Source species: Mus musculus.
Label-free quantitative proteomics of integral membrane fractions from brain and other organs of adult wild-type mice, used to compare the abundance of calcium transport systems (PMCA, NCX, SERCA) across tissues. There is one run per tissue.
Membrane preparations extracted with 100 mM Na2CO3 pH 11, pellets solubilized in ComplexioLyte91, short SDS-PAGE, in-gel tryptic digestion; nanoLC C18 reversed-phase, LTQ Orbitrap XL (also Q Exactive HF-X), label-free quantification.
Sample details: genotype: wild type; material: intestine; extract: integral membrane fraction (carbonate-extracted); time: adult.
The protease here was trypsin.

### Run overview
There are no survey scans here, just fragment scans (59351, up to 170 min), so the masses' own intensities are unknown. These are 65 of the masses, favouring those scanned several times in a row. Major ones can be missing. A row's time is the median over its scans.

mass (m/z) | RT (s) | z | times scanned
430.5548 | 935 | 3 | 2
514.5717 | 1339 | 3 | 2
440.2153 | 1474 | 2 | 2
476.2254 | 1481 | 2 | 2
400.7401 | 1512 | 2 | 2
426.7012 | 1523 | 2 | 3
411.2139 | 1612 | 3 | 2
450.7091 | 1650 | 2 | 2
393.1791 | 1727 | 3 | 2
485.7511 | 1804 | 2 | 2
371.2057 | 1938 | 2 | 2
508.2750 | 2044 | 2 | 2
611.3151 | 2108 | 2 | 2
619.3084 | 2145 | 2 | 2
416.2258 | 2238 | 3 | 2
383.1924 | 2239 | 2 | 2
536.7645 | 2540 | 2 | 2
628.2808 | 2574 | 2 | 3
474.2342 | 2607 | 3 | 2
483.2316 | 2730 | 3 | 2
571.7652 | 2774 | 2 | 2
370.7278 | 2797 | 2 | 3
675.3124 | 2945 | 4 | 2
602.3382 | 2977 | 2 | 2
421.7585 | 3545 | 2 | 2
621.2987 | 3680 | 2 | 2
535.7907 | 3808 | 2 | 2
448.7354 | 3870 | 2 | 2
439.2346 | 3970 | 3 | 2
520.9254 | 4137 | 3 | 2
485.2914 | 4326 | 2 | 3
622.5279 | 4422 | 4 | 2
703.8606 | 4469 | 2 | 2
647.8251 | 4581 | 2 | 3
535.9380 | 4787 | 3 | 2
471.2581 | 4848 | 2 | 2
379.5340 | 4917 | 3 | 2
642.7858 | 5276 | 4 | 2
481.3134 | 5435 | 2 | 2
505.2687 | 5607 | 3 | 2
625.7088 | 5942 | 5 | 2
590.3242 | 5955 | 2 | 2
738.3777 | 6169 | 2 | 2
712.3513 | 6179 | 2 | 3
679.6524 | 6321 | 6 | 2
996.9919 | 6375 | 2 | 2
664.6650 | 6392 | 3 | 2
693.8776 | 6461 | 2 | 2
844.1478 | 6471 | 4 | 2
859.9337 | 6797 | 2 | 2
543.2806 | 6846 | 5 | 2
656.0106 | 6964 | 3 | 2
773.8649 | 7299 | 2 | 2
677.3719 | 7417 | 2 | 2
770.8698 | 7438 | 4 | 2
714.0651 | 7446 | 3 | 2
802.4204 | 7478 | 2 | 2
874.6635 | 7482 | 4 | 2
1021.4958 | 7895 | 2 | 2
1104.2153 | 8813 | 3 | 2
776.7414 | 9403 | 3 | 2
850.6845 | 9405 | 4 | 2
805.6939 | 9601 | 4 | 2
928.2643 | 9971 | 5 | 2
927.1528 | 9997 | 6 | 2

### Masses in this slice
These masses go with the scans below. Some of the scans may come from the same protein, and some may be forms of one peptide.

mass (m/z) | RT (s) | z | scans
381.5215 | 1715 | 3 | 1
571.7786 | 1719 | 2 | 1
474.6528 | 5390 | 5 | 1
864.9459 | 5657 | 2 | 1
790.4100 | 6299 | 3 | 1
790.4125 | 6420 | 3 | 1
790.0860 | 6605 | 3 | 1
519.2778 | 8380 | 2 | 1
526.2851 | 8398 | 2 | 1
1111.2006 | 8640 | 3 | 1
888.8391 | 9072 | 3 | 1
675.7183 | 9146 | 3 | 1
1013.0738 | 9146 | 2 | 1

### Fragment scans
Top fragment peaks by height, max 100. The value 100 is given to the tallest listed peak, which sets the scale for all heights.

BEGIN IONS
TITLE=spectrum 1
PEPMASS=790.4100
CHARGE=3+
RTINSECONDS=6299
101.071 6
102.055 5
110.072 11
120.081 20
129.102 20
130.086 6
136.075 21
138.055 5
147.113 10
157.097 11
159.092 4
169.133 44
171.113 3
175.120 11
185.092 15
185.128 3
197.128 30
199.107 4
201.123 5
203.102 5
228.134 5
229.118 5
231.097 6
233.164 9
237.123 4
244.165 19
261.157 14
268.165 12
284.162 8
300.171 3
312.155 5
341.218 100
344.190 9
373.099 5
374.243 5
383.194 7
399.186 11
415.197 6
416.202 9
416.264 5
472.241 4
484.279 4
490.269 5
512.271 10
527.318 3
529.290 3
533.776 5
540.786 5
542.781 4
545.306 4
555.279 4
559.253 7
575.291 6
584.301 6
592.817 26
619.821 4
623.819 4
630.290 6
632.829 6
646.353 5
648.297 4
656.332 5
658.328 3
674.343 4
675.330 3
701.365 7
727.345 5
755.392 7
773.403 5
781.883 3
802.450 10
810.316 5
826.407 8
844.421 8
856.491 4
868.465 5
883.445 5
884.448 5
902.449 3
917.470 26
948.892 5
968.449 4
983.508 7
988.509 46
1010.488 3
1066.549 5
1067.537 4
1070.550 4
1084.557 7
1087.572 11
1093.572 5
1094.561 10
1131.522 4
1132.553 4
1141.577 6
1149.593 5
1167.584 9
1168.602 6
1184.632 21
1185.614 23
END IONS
Candidate: SPVDLKDLDTTPVAN[+0.9840]GFASVPPK [99%]
Fragment assignments:
ion	m/z
Imm-F	120.081
y(1)-H2O	129.102
y(1)-NH3	130.086
y(1)	147.113
a(2)	157.097
int. PV-CO	169.133
y(3)++	171.113
b(2)	185.092
int. PV	197.128
int. TP	199.107
int. DL-CO	201.123
int. TT	203.102
int. DL	229.118
y(2)	244.165
int. PVA	268.165
b(3)	284.162
int. PVD	312.155
y(3)	341.218
int. PVAN[+0.9840]	383.194
b(4)	399.186
int. DLKD	472.241
a(5)	484.279
b(5)	512.271
y(5)	527.318
b(10)-H2O++	533.776
b(10)++	542.781
b(11)-H2O++	584.301
y(12)++	592.817
b(12)-H2O++	632.829
b(7)	755.392
y(8)	802.450
b(8)	868.465
y(9)	917.470
b(9)	983.508
y(10)	988.509
b(10)-H2O	1066.549
b(10)-NH3	1067.537
y(11)-NH3	1070.550
b(10)	1084.557
y(11)	1087.572
b(11)-H2O	1167.584
y(12)	1184.632
b(11)	1185.614

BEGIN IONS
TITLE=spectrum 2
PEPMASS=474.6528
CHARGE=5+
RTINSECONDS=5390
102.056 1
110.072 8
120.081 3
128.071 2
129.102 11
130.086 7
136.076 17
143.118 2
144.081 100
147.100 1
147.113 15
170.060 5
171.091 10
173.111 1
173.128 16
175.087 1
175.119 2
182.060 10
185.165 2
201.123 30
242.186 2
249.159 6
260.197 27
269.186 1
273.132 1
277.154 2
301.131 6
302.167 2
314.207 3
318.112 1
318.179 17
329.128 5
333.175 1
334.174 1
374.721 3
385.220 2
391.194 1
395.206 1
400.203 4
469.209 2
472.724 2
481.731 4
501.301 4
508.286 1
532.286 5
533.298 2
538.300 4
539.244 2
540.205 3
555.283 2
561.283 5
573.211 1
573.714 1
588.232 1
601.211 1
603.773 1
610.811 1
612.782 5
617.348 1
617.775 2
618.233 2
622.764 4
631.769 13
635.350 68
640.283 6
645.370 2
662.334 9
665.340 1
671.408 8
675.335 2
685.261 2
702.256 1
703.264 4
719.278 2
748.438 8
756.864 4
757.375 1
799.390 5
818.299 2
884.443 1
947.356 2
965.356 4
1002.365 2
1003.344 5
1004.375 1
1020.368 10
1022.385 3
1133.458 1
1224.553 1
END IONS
Candidate: unknown

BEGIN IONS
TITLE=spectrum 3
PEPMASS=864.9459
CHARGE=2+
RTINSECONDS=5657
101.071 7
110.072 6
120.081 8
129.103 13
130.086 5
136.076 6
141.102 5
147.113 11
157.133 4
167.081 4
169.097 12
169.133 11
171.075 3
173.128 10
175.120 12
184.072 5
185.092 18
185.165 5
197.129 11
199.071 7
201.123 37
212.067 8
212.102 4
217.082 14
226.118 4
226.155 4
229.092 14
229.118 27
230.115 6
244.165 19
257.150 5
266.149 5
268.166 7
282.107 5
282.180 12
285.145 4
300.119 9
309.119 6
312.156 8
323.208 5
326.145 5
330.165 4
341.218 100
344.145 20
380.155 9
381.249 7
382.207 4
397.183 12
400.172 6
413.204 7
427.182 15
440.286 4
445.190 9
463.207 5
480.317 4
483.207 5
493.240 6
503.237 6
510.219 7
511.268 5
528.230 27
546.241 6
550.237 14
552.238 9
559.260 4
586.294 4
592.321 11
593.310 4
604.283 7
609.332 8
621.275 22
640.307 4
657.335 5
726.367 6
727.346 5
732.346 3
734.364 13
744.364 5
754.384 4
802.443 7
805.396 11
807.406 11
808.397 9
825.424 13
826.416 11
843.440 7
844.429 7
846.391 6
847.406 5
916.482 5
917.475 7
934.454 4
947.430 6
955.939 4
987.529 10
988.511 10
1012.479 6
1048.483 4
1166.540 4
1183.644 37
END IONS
Against scan 1, the neutral mass is about 640.33 Da lighter. The peaks in common include that scan's y(1), y(2), y(3) and y(8).
Candidate: DLDTTPVANGFASVPPK [99%]
Fragment assignments:
ion	m/z
Imm-F	120.081
y(1)-H2O	129.103
y(1)-NH3	130.086
y(1)	147.113
a(2)	201.123
y(2)-H2O	226.155
b(2)	229.118
y(2)	244.165
int. PVA	268.166
int. LDT-H2O	312.156
y(3)-H2O	323.208
int. LDT	330.165
y(3)	341.218
b(3)	344.145
int. PVAN	382.207
b(4)-H2O	427.182
y(4)	440.286
b(4)	445.190
b(5)-H2O	528.230
b(5)	546.241
int. PVANGF	586.294
y(12)++	592.321
y(8)	802.443
y(9)	916.482
y(10)	987.529
y(12)	1183.644
Probable co-eluting peptide: NNPAIVVIGNNGQINYDHQNDGATQALASC[+57.0215]QR (4+, m/z 863.92): y(1) 175.120, b(2) 229.092, b(3) 326.145, b(4) 397.183, y(3) 463.207, y(4) 550.237, b(6) 609.332, y(5) 621.275, y(6) 734.364, y(7) 805.396

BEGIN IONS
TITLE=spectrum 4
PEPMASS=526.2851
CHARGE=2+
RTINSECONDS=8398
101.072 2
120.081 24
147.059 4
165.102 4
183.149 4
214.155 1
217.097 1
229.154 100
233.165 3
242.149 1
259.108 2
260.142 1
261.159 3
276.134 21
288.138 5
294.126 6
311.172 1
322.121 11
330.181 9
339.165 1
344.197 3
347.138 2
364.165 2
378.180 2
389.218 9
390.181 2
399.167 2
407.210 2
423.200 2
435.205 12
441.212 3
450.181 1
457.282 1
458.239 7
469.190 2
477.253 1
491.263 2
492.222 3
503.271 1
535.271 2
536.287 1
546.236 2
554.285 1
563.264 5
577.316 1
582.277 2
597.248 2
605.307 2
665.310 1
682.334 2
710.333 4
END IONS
Candidate: FQIC[+71.0371]FIPI [70%]
Fragment assignments:
ion	m/z
Imm-Q	101.072
Imm-F	120.081
int. QI-CO	214.155
y(2)	229.154
int. FI-CO	233.165
int. QI	242.149
b(2)-NH3	259.108
int. IC[+71.0371]-CO	260.142
int. FI	261.159
b(2)	276.134
int. IC[+71.0371]	288.138
int. C[+71.0371]F-CO	294.126
int. C[+71.0371]F	322.121
b(3)	389.218
int. IC[+71.0371]F	435.205
a(4)	535.271
b(4)-NH3	546.236
b(4)	563.264
a(5)	682.334
b(5)	710.333

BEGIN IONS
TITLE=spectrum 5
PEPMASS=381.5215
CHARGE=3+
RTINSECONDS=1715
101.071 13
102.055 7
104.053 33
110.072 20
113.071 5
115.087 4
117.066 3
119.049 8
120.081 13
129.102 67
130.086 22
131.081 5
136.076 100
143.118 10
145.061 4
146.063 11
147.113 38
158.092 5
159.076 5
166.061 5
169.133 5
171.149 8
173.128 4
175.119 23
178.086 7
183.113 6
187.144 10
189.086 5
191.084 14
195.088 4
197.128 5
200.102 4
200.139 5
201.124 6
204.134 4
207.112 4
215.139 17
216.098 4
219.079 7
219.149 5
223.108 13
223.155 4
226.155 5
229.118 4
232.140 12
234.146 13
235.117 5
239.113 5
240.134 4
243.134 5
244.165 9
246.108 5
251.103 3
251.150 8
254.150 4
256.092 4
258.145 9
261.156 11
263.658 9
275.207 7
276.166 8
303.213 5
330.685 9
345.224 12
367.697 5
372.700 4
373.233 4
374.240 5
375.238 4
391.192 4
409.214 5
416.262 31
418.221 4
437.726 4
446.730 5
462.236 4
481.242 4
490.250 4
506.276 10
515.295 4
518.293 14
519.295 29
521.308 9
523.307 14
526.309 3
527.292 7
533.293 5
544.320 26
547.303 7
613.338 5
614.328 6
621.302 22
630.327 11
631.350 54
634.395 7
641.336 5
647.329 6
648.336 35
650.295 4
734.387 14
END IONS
Candidate: YSGTLDC[+57.0215]AKK [99%]
Fragment assignments:
ion	m/z
y(1)-H2O	129.102
y(1)-NH3	130.086
Imm-Y	136.076
y(1)	147.113
a(2)	223.108
int. SGT	246.108
b(2)	251.103
y(2)	275.207
y(6)++	367.697
y(7)-H2O++	409.214
y(7)++	418.221
y(8)-H2O++	437.726
y(8)++	446.730
y(9)-H2O++	481.242
y(9)++	490.250
y(4)	506.276
y(5)	621.302
y(6)	734.387

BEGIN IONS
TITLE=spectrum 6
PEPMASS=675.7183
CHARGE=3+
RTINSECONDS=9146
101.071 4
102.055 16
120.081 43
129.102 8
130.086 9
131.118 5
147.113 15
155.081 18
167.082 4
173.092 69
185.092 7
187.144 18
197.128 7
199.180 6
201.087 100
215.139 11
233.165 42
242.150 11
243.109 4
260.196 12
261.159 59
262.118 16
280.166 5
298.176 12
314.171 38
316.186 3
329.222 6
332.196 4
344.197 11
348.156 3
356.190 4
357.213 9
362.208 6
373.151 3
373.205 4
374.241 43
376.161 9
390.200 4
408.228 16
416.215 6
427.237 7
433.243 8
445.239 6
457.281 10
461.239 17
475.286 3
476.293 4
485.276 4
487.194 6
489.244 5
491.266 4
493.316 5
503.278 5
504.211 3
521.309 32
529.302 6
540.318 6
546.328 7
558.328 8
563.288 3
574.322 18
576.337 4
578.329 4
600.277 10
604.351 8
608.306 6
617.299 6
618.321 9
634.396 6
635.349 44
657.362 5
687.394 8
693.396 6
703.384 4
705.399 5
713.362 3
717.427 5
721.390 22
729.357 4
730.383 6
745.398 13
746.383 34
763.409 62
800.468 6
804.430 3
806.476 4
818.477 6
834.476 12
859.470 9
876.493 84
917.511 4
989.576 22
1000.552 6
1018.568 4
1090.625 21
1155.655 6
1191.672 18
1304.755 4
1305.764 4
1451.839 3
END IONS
Candidate: AELFLFLTTILQNFNLK [99%]
Fragment assignments:
ion	m/z
Imm-Q	101.071
Imm-E	102.055
Imm-F	120.081
y(1)-H2O	129.102
y(1)-NH3	130.086
y(1)	147.113
a(2)	173.092
int. LT-CO	187.144
int. LT-H2O	197.128
b(2)	201.087
int. LT	215.139
int. LQ	242.150
int. QN	243.109
y(2)	260.196
y(4)++	261.159
int. NF	262.118
int. LTT-H2O	298.176
b(3)	314.171
int. LTT	316.186
int. FLT-H2O	344.197
int. LQN	356.190
y(3)-NH3	357.213
int. FLT	362.208
y(3)	374.241
int. NFN	376.161
int. ELF	390.200
int. FLF	408.228
a(4)	433.243
b(4)	461.239
int. NFNL	489.244
y(4)	521.309
a(5)	546.328
b(5)	574.322
y(5)-NH3	618.321
y(5)	635.349
a(6)	693.396
b(6)-H2O	703.384
b(6)	721.390
y(6)-NH3	746.383
y(6)	763.409
a(7)	806.476
b(7)	834.476
y(7)-NH3	859.470
y(7)	876.493
b(8)-H2O	917.511
y(8)	989.576
b(9)-H2O	1018.568
y(9)	1090.625
y(10)	1191.672
y(11)	1304.755
y(11) iso1	1305.764

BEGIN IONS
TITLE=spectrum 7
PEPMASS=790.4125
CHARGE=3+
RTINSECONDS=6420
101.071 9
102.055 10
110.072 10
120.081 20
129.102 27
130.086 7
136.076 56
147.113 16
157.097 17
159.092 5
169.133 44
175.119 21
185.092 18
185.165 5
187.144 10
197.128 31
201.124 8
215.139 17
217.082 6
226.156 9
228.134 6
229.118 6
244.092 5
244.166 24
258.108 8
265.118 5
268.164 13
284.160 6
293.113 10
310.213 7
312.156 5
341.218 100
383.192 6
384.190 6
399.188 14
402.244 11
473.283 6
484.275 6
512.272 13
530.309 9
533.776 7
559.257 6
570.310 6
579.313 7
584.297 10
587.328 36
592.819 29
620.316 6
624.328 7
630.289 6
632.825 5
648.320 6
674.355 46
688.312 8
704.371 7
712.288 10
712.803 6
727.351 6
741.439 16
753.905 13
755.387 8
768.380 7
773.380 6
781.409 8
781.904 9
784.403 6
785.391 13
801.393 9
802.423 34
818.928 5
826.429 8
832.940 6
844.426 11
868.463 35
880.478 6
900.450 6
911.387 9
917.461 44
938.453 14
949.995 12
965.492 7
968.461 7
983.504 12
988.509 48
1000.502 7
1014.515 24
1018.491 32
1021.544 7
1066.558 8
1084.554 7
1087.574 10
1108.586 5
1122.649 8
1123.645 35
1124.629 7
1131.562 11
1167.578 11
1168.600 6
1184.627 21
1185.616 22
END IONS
The same precursor as scan 1, but 2 min later. Shared peaks include that scan's y(1), y(2), y(3), y(9), y(10), y(11), y(12) and y(12)++.
Candidate: SPVDLKDLDTTPVAN[+0.9840]GFASVPPK [85%]
Fragment assignments:
ion	m/z
Imm-F	120.081
y(1)-H2O	129.102
y(1)-NH3	130.086
y(1)	147.113
a(2)	157.097
b(2)	185.092
y(2)-H2O	226.156
int. AN[+0.9840]G	244.092
y(2)	244.166
int. PVA	268.164
b(3)	284.160
int. PVD	312.156
y(3)	341.218
int. PVAN[+0.9840]	383.192
b(4)	399.188
a(5)	484.275
b(5)	512.272
b(10)-H2O++	533.776
b(11)-H2O++	584.297
y(12)++	592.819
b(12)-H2O++	632.825
b(7)	755.387
b(15)++	784.403
y(9)-NH3	900.450
y(9)	917.461
b(9)	983.504
y(10)	988.509
b(10)	1084.554
y(11)	1087.574
b(11)-H2O	1167.578
y(12)	1184.627

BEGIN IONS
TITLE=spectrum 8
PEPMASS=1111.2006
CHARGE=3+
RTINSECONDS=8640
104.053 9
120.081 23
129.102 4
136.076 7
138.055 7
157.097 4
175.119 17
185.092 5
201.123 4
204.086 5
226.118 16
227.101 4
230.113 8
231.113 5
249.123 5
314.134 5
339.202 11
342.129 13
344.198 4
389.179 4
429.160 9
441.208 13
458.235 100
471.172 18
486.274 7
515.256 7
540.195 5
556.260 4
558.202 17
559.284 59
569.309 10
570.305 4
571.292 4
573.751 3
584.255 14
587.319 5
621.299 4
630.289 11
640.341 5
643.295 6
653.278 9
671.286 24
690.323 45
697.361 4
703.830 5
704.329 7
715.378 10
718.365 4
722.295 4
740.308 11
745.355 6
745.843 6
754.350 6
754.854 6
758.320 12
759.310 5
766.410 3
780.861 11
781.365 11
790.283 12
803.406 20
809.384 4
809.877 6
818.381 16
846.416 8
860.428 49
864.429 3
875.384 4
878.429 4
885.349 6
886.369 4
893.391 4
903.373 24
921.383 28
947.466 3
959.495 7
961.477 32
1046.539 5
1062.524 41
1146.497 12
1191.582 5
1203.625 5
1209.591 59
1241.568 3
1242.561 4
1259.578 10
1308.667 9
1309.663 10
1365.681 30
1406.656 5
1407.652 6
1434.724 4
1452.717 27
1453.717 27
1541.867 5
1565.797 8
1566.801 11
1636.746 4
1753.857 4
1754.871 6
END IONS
Candidate: SPEDELSYPQLFTAGMLSGVFTTGIMTPGER [99%]
Fragment assignments:
ion	m/z
Imm-M	104.053
Imm-F	120.081
Imm-Y	136.076
a(2)	157.097
y(1)	175.119
b(2)	185.092
int. LS	201.123
int. PQ	226.118
int. PE	227.101
int. TAG	230.113
int. FT-H2O	231.113
int. FT	249.123
b(3)	314.134
int. PQL	339.202
int. PED	342.129
int. YPQ	389.179
b(4)	429.160
y(4)-NH3	441.208
y(4)	458.235
int. PEDE	471.172
int. PQLF	486.274
b(5)-H2O	540.195
b(5)	558.202
y(5)	559.284
int. PEDEL	584.255
int. PQLFT	587.319
a(6)	643.295
b(6)-H2O	653.278
b(6)	671.286
y(6)	690.323
b(7)-H2O	740.308
b(7)	758.320
y(7)	803.406
y(8)	860.428
a(8)	893.391
b(8)-H2O	903.373
b(8)	921.383
y(9)	961.477
y(10)	1062.524
b(10)	1146.497
y(11)-H2O	1191.582
y(11)	1209.591
b(11)-H2O	1241.568
b(11)-NH3	1242.561
b(11)	1259.578
y(12)	1308.667
y(12) iso1	1309.663
y(13)	1365.681
b(12)	1406.656
b(12) iso1	1407.652
y(14)	1452.717
y(14) iso1	1453.717
y(15)	1565.797
y(15) iso1	1566.801
y(17)	1753.857
y(17) iso1	1754.871

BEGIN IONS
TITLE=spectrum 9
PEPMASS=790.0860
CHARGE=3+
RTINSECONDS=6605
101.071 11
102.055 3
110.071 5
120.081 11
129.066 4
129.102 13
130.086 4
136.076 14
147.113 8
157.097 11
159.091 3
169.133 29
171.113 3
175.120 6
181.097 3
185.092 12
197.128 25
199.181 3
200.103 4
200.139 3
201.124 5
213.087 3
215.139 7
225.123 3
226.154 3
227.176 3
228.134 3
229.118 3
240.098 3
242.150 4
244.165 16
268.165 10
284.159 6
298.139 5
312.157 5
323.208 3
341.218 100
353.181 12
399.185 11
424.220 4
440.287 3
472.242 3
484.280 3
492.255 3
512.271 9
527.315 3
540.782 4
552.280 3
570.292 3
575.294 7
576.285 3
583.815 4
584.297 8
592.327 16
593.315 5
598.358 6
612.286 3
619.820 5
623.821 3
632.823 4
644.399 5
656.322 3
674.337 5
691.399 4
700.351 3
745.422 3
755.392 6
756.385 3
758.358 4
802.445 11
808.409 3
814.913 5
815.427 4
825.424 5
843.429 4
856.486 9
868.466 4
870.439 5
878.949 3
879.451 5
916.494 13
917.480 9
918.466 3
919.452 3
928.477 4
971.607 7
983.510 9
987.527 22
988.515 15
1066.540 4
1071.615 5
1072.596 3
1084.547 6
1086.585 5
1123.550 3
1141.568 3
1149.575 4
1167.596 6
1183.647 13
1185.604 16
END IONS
Compared with scan 1, the neutral mass is about 0.97 Da lighter. The peaks in common include scan 1's b(10), b(11), y(1), y(2), y(3), y(3)++, y(5) and y(8). Moved by the same mass, divided by the ion's charge: scan 1's y(9) to 916.494, y(10) to 987.527, y(11) to 1086.585, y(12) to 1183.647, y(12)++ to 592.327.
Candidate: SPVDLKDLDTTPVANGFASVPPK [99%]
Fragment assignments:
ion	m/z
Imm-F	120.081
y(1)-H2O	129.102
y(1)-NH3	130.086
y(1)	147.113
a(2)	157.097
int. PV-CO	169.133
y(3)++	171.113
b(2)	185.092
int. PV	197.128
int. DL-CO	201.124
y(2)-H2O	226.154
int. DL	229.118
y(2)	244.165
int. PVA	268.165
b(3)	284.159
int. PVD	312.157
y(3)-H2O	323.208
y(3)	341.218
b(4)	399.185
y(4)	440.287
int. DLKD	472.242
a(5)	484.280
b(9)++	492.255
b(5)	512.271
y(5)	527.315
y(12)-NH3++	583.815
b(11)-H2O++	584.297
y(12)++	592.327
y(6)	598.358
b(12)-H2O++	632.823
y(7)	745.422
b(7)	755.392
y(8)	802.445
b(8)	868.466
y(9)	916.494
b(9)	983.510
y(10)	987.527
b(10)-H2O	1066.540
b(10)	1084.547
y(11)	1086.585
b(11)-H2O	1167.596
y(12)	1183.647
b(11)	1185.604

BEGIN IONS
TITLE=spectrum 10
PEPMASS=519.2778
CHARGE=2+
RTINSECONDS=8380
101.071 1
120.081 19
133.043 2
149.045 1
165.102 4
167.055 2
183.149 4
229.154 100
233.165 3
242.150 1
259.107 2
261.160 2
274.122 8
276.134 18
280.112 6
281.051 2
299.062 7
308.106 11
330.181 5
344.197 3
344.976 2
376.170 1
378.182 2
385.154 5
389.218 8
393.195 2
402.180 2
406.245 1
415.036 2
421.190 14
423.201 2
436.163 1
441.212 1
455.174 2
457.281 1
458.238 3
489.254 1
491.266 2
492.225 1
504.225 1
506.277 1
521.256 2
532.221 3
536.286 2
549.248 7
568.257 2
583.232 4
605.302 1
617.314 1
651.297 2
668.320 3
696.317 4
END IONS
Candidate: FQIC[+57.0215]FIPI [99%]
Fragment assignments:
ion	m/z
Imm-Q	101.071
Imm-F	120.081
Imm-C(cam)	133.043
y(2)	229.154
int. FI-CO	233.165
int. QI	242.150
b(2)-NH3	259.107
int. FI	261.160
int. IC[+57.0215]	274.122
b(2)	276.134
int. C[+57.0215]F-CO	280.112
int. C[+57.0215]F	308.106
b(3)	389.218
int. QIC[+57.0215]	402.180
int. IC[+57.0215]F	421.190
a(4)	521.256
b(4)-NH3	532.221
b(4)	549.248
a(5)	668.320
b(5)	696.317

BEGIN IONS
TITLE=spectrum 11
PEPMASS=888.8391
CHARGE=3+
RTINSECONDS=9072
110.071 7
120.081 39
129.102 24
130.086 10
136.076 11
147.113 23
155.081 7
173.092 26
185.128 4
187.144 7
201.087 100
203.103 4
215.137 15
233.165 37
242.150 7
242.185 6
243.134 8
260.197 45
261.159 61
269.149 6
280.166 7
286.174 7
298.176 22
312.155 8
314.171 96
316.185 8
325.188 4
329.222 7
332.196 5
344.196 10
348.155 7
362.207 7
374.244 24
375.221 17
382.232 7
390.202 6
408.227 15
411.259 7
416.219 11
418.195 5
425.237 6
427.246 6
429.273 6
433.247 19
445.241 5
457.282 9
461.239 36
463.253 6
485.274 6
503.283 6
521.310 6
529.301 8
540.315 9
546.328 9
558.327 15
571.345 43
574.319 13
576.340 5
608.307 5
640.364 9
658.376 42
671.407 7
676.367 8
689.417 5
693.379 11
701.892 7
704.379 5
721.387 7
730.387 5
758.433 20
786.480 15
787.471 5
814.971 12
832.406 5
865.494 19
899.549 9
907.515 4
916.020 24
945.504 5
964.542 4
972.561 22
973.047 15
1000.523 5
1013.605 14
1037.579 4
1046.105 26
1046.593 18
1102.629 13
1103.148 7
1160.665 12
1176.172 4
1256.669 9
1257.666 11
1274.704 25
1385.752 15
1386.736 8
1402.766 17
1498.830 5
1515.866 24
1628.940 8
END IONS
Relative to scan 6, this peptide measures about 639.36 Da heavier. The peaks in common include scan 6's b(2), b(3), b(4), b(5), b(6), y(1) and y(2). Moved by the same mass: that scan's y(3) to 1013.605 (y(9) here), y(4) to 1160.665 (y(10) here), y(5) to 1274.704 (y(11) here), y(6) to 1402.766 (y(12) here), y(7) to 1515.866 (y(13) here).
Candidate: AELFLFLTTILQNFNLKSPVDLK [99%]
Fragment assignments:
ion	m/z
Imm-F	120.081
y(1)-H2O	129.102
y(1)-NH3	130.086
y(1)	147.113
a(2)	173.092
int. LT-CO	187.144
b(2)	201.087
int. TT	203.103
int. LT	215.137
int. LF-CO	233.165
int. LQ	242.150
y(2)-H2O	242.185
int. EL	243.134
y(2)	260.197
int. LF	261.159
y(5)++	286.174
int. LTT-H2O	298.176
int. PVD	312.155
b(3)	314.171
int. LTT	316.185
int. FLT-H2O	344.196
int. FLT	362.207
int. LFL	374.244
y(3)	375.221
int. ELF	390.202
int. FLF	408.227
int. PVDL	425.237
int. LTTI	429.273
a(4)	433.247
b(4)	461.239
int. FLTT	463.253
int. ELFL	503.283
int. LFLF	521.310
a(5)	546.328
y(5)	571.345
b(5)	574.319
y(6)-H2O	640.364
y(6)	658.376
y(12)-NH3++	693.379
y(12)++	701.892
b(6)	721.387
y(13)++	758.433
y(7)	786.480
y(14)++	814.971
y(15)++	865.494
y(8)	899.549
y(16)-NH3++	907.515
y(16)++	916.020
y(17)++	972.561
y(9)	1013.605
y(18)-NH3++	1037.579
y(18)++	1046.105
y(19)++	1102.629
y(10)	1160.665
y(20)++	1176.172
y(11)	1274.704
y(12)-NH3	1385.752
y(12)	1402.766
y(13)-NH3	1498.830
y(13)	1515.866
y(14)	1628.940

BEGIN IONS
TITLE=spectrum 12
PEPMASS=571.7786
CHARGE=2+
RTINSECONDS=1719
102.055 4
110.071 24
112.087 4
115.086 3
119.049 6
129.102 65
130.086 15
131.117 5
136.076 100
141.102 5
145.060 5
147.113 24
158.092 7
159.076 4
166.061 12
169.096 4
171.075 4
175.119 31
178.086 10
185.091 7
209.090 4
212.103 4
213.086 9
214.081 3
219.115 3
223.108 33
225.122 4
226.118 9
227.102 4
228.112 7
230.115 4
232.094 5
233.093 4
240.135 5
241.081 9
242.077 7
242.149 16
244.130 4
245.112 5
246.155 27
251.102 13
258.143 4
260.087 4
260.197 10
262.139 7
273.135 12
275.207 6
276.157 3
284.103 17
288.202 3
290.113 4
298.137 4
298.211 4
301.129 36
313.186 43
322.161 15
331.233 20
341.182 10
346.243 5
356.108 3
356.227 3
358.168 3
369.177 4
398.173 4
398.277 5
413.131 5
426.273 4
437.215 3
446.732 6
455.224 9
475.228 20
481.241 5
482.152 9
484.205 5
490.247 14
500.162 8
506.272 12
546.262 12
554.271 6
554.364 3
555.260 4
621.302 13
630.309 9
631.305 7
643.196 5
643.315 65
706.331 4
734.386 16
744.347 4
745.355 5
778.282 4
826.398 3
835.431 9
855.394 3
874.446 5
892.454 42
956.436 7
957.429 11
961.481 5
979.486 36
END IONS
Same neutral mass as scan 5, at another charge and at about the same time. Shared peaks include that scan's b(2), y(1), y(2), y(4), y(5), y(6), y(8)++ and y(9)++.
Candidate: YSGTLDC[+57.0215]AKK [99%]
Fragment assignments:
ion	m/z
y(1)-H2O	129.102
y(1)-NH3	130.086
Imm-Y	136.076
y(1)	147.113
a(2)	223.108
b(2)-H2O	233.093
b(2)	251.102
y(2)	275.207
b(3)-H2O	290.113
y(3)	346.243
y(8)++	446.732
y(9)-H2O++	481.241
y(9)++	490.247
y(4)	506.272
y(5)	621.302
y(6)	734.386
y(7)	835.431
y(8)-H2O	874.446
y(8)	892.454
y(9)-H2O	961.481
y(9)	979.486

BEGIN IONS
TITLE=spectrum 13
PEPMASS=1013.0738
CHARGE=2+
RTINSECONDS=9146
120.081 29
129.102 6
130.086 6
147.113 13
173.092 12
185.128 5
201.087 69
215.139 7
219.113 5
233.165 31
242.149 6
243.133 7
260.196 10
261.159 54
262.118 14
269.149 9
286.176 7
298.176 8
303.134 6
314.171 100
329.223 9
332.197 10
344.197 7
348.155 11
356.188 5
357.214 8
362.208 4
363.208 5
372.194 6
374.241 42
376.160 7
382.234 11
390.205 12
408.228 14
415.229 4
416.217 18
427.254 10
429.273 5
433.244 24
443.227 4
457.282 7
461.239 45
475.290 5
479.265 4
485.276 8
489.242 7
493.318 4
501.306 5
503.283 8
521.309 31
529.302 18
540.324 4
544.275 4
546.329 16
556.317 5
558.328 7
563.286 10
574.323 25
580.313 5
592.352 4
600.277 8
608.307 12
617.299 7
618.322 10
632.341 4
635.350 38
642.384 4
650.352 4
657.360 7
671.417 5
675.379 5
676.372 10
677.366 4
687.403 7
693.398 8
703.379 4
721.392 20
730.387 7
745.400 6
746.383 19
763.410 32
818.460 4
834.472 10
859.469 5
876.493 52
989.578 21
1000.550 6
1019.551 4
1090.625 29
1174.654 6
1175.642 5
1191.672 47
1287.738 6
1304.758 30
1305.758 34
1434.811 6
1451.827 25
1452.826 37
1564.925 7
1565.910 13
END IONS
The same neutral mass as scan 6, at another charge and at about the same time. Shared peaks include that scan's y(4), y(5), y(6), y(7), y(8), y(9), y(10) and y(11).
Candidate: AELFLFLTTILQNFNLK [99%]
Fragment assignments:
ion	m/z
Imm-F	120.081
y(1)-H2O	129.102
y(1)-NH3	130.086
y(1)	147.113
a(2)	173.092
b(2)	201.087
int. LT	215.139
int. LF-CO	233.165
int. LQ	242.149
int. EL	243.133
y(2)	260.196
int. LF	261.159
int. NF	262.118
a(3)	286.176
b(3)	314.171
int. FLT-H2O	344.197
y(3)-NH3	357.214
int. FLT	362.208
int. ELF-H2O	372.194
y(3)	374.241
int. NFN	376.160
int. ELF	390.205
int. FLF	408.228
int. LTTI	429.273
a(4)	433.244
b(4)-H2O	443.227
b(4)	461.239
int. LFLT	475.290
int. NFNL	489.242
int. ELFL	503.283
y(4)	521.309
a(5)	546.329
b(5)-H2O	556.317
b(5)	574.323
y(5)-NH3	618.322
y(5)	635.350
a(6)	693.398
b(6)-H2O	703.379
b(6)	721.392
y(6)-NH3	746.383
y(6)	763.410
b(7)	834.472
y(7)-NH3	859.469
y(7)	876.493
y(8)	989.578
y(9)	1090.625
y(10)-NH3	1174.654
y(10)	1191.672
y(11)-NH3	1287.738
y(11)	1304.758
y(11) iso1	1305.758
y(12)-NH3	1434.811
y(12)	1451.827
y(12) iso1	1452.826

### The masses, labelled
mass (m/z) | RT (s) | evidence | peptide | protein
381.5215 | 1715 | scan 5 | YSGTLDC[+57.0215]AKK | Slc25a20
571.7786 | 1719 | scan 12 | YSGTLDC[+57.0215]AKK | Slc25a20
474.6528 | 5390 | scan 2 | unlabelled | -
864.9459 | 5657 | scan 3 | DLDTTPVANGFASVPPK | Cyp2c65
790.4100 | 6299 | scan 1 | SPVDLKDLDTTPVAN[+0.9840]GFASVPPK | Cyp2c65
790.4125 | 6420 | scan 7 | SPVDLKDLDTTPVAN[+0.9840]GFASVPPK | Cyp2c65
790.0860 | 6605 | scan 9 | SPVDLKDLDTTPVANGFASVPPK | Cyp2c65
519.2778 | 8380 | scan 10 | FQIC[+57.0215]FIPI | Cyp2c65
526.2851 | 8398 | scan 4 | FQIC[+71.0371]FIPI (uncertain) | Cyp2c65, if the peptide is right
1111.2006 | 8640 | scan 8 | SPEDELSYPQLFTAGMLSGVFTTGIMTPGER | Slc25a20
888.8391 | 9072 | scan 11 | AELFLFLTTILQNFNLKSPVDLK | Cyp2c65
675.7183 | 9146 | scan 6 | AELFLFLTTILQNFNLK | Cyp2c65
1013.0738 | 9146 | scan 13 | AELFLFLTTILQNFNLK | Cyp2c65

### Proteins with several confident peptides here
- Scans 1, 3, 6, 7, 9, 10, 11 and 13: 5 peptides of unspecific monooxygenase (Cyp2c65, Q148B1). These scans cover residues 443-490 of its 490 residues. Scan 4 may belong here too.
- Scans 5, 8 and 12: 2 peptides of Mitochondrial carnitine/acylcarnitine carrier protein (Slc25a20, Q9Z2Z6). These scans cover residues 103-133 and 149-158 of its 301 residues.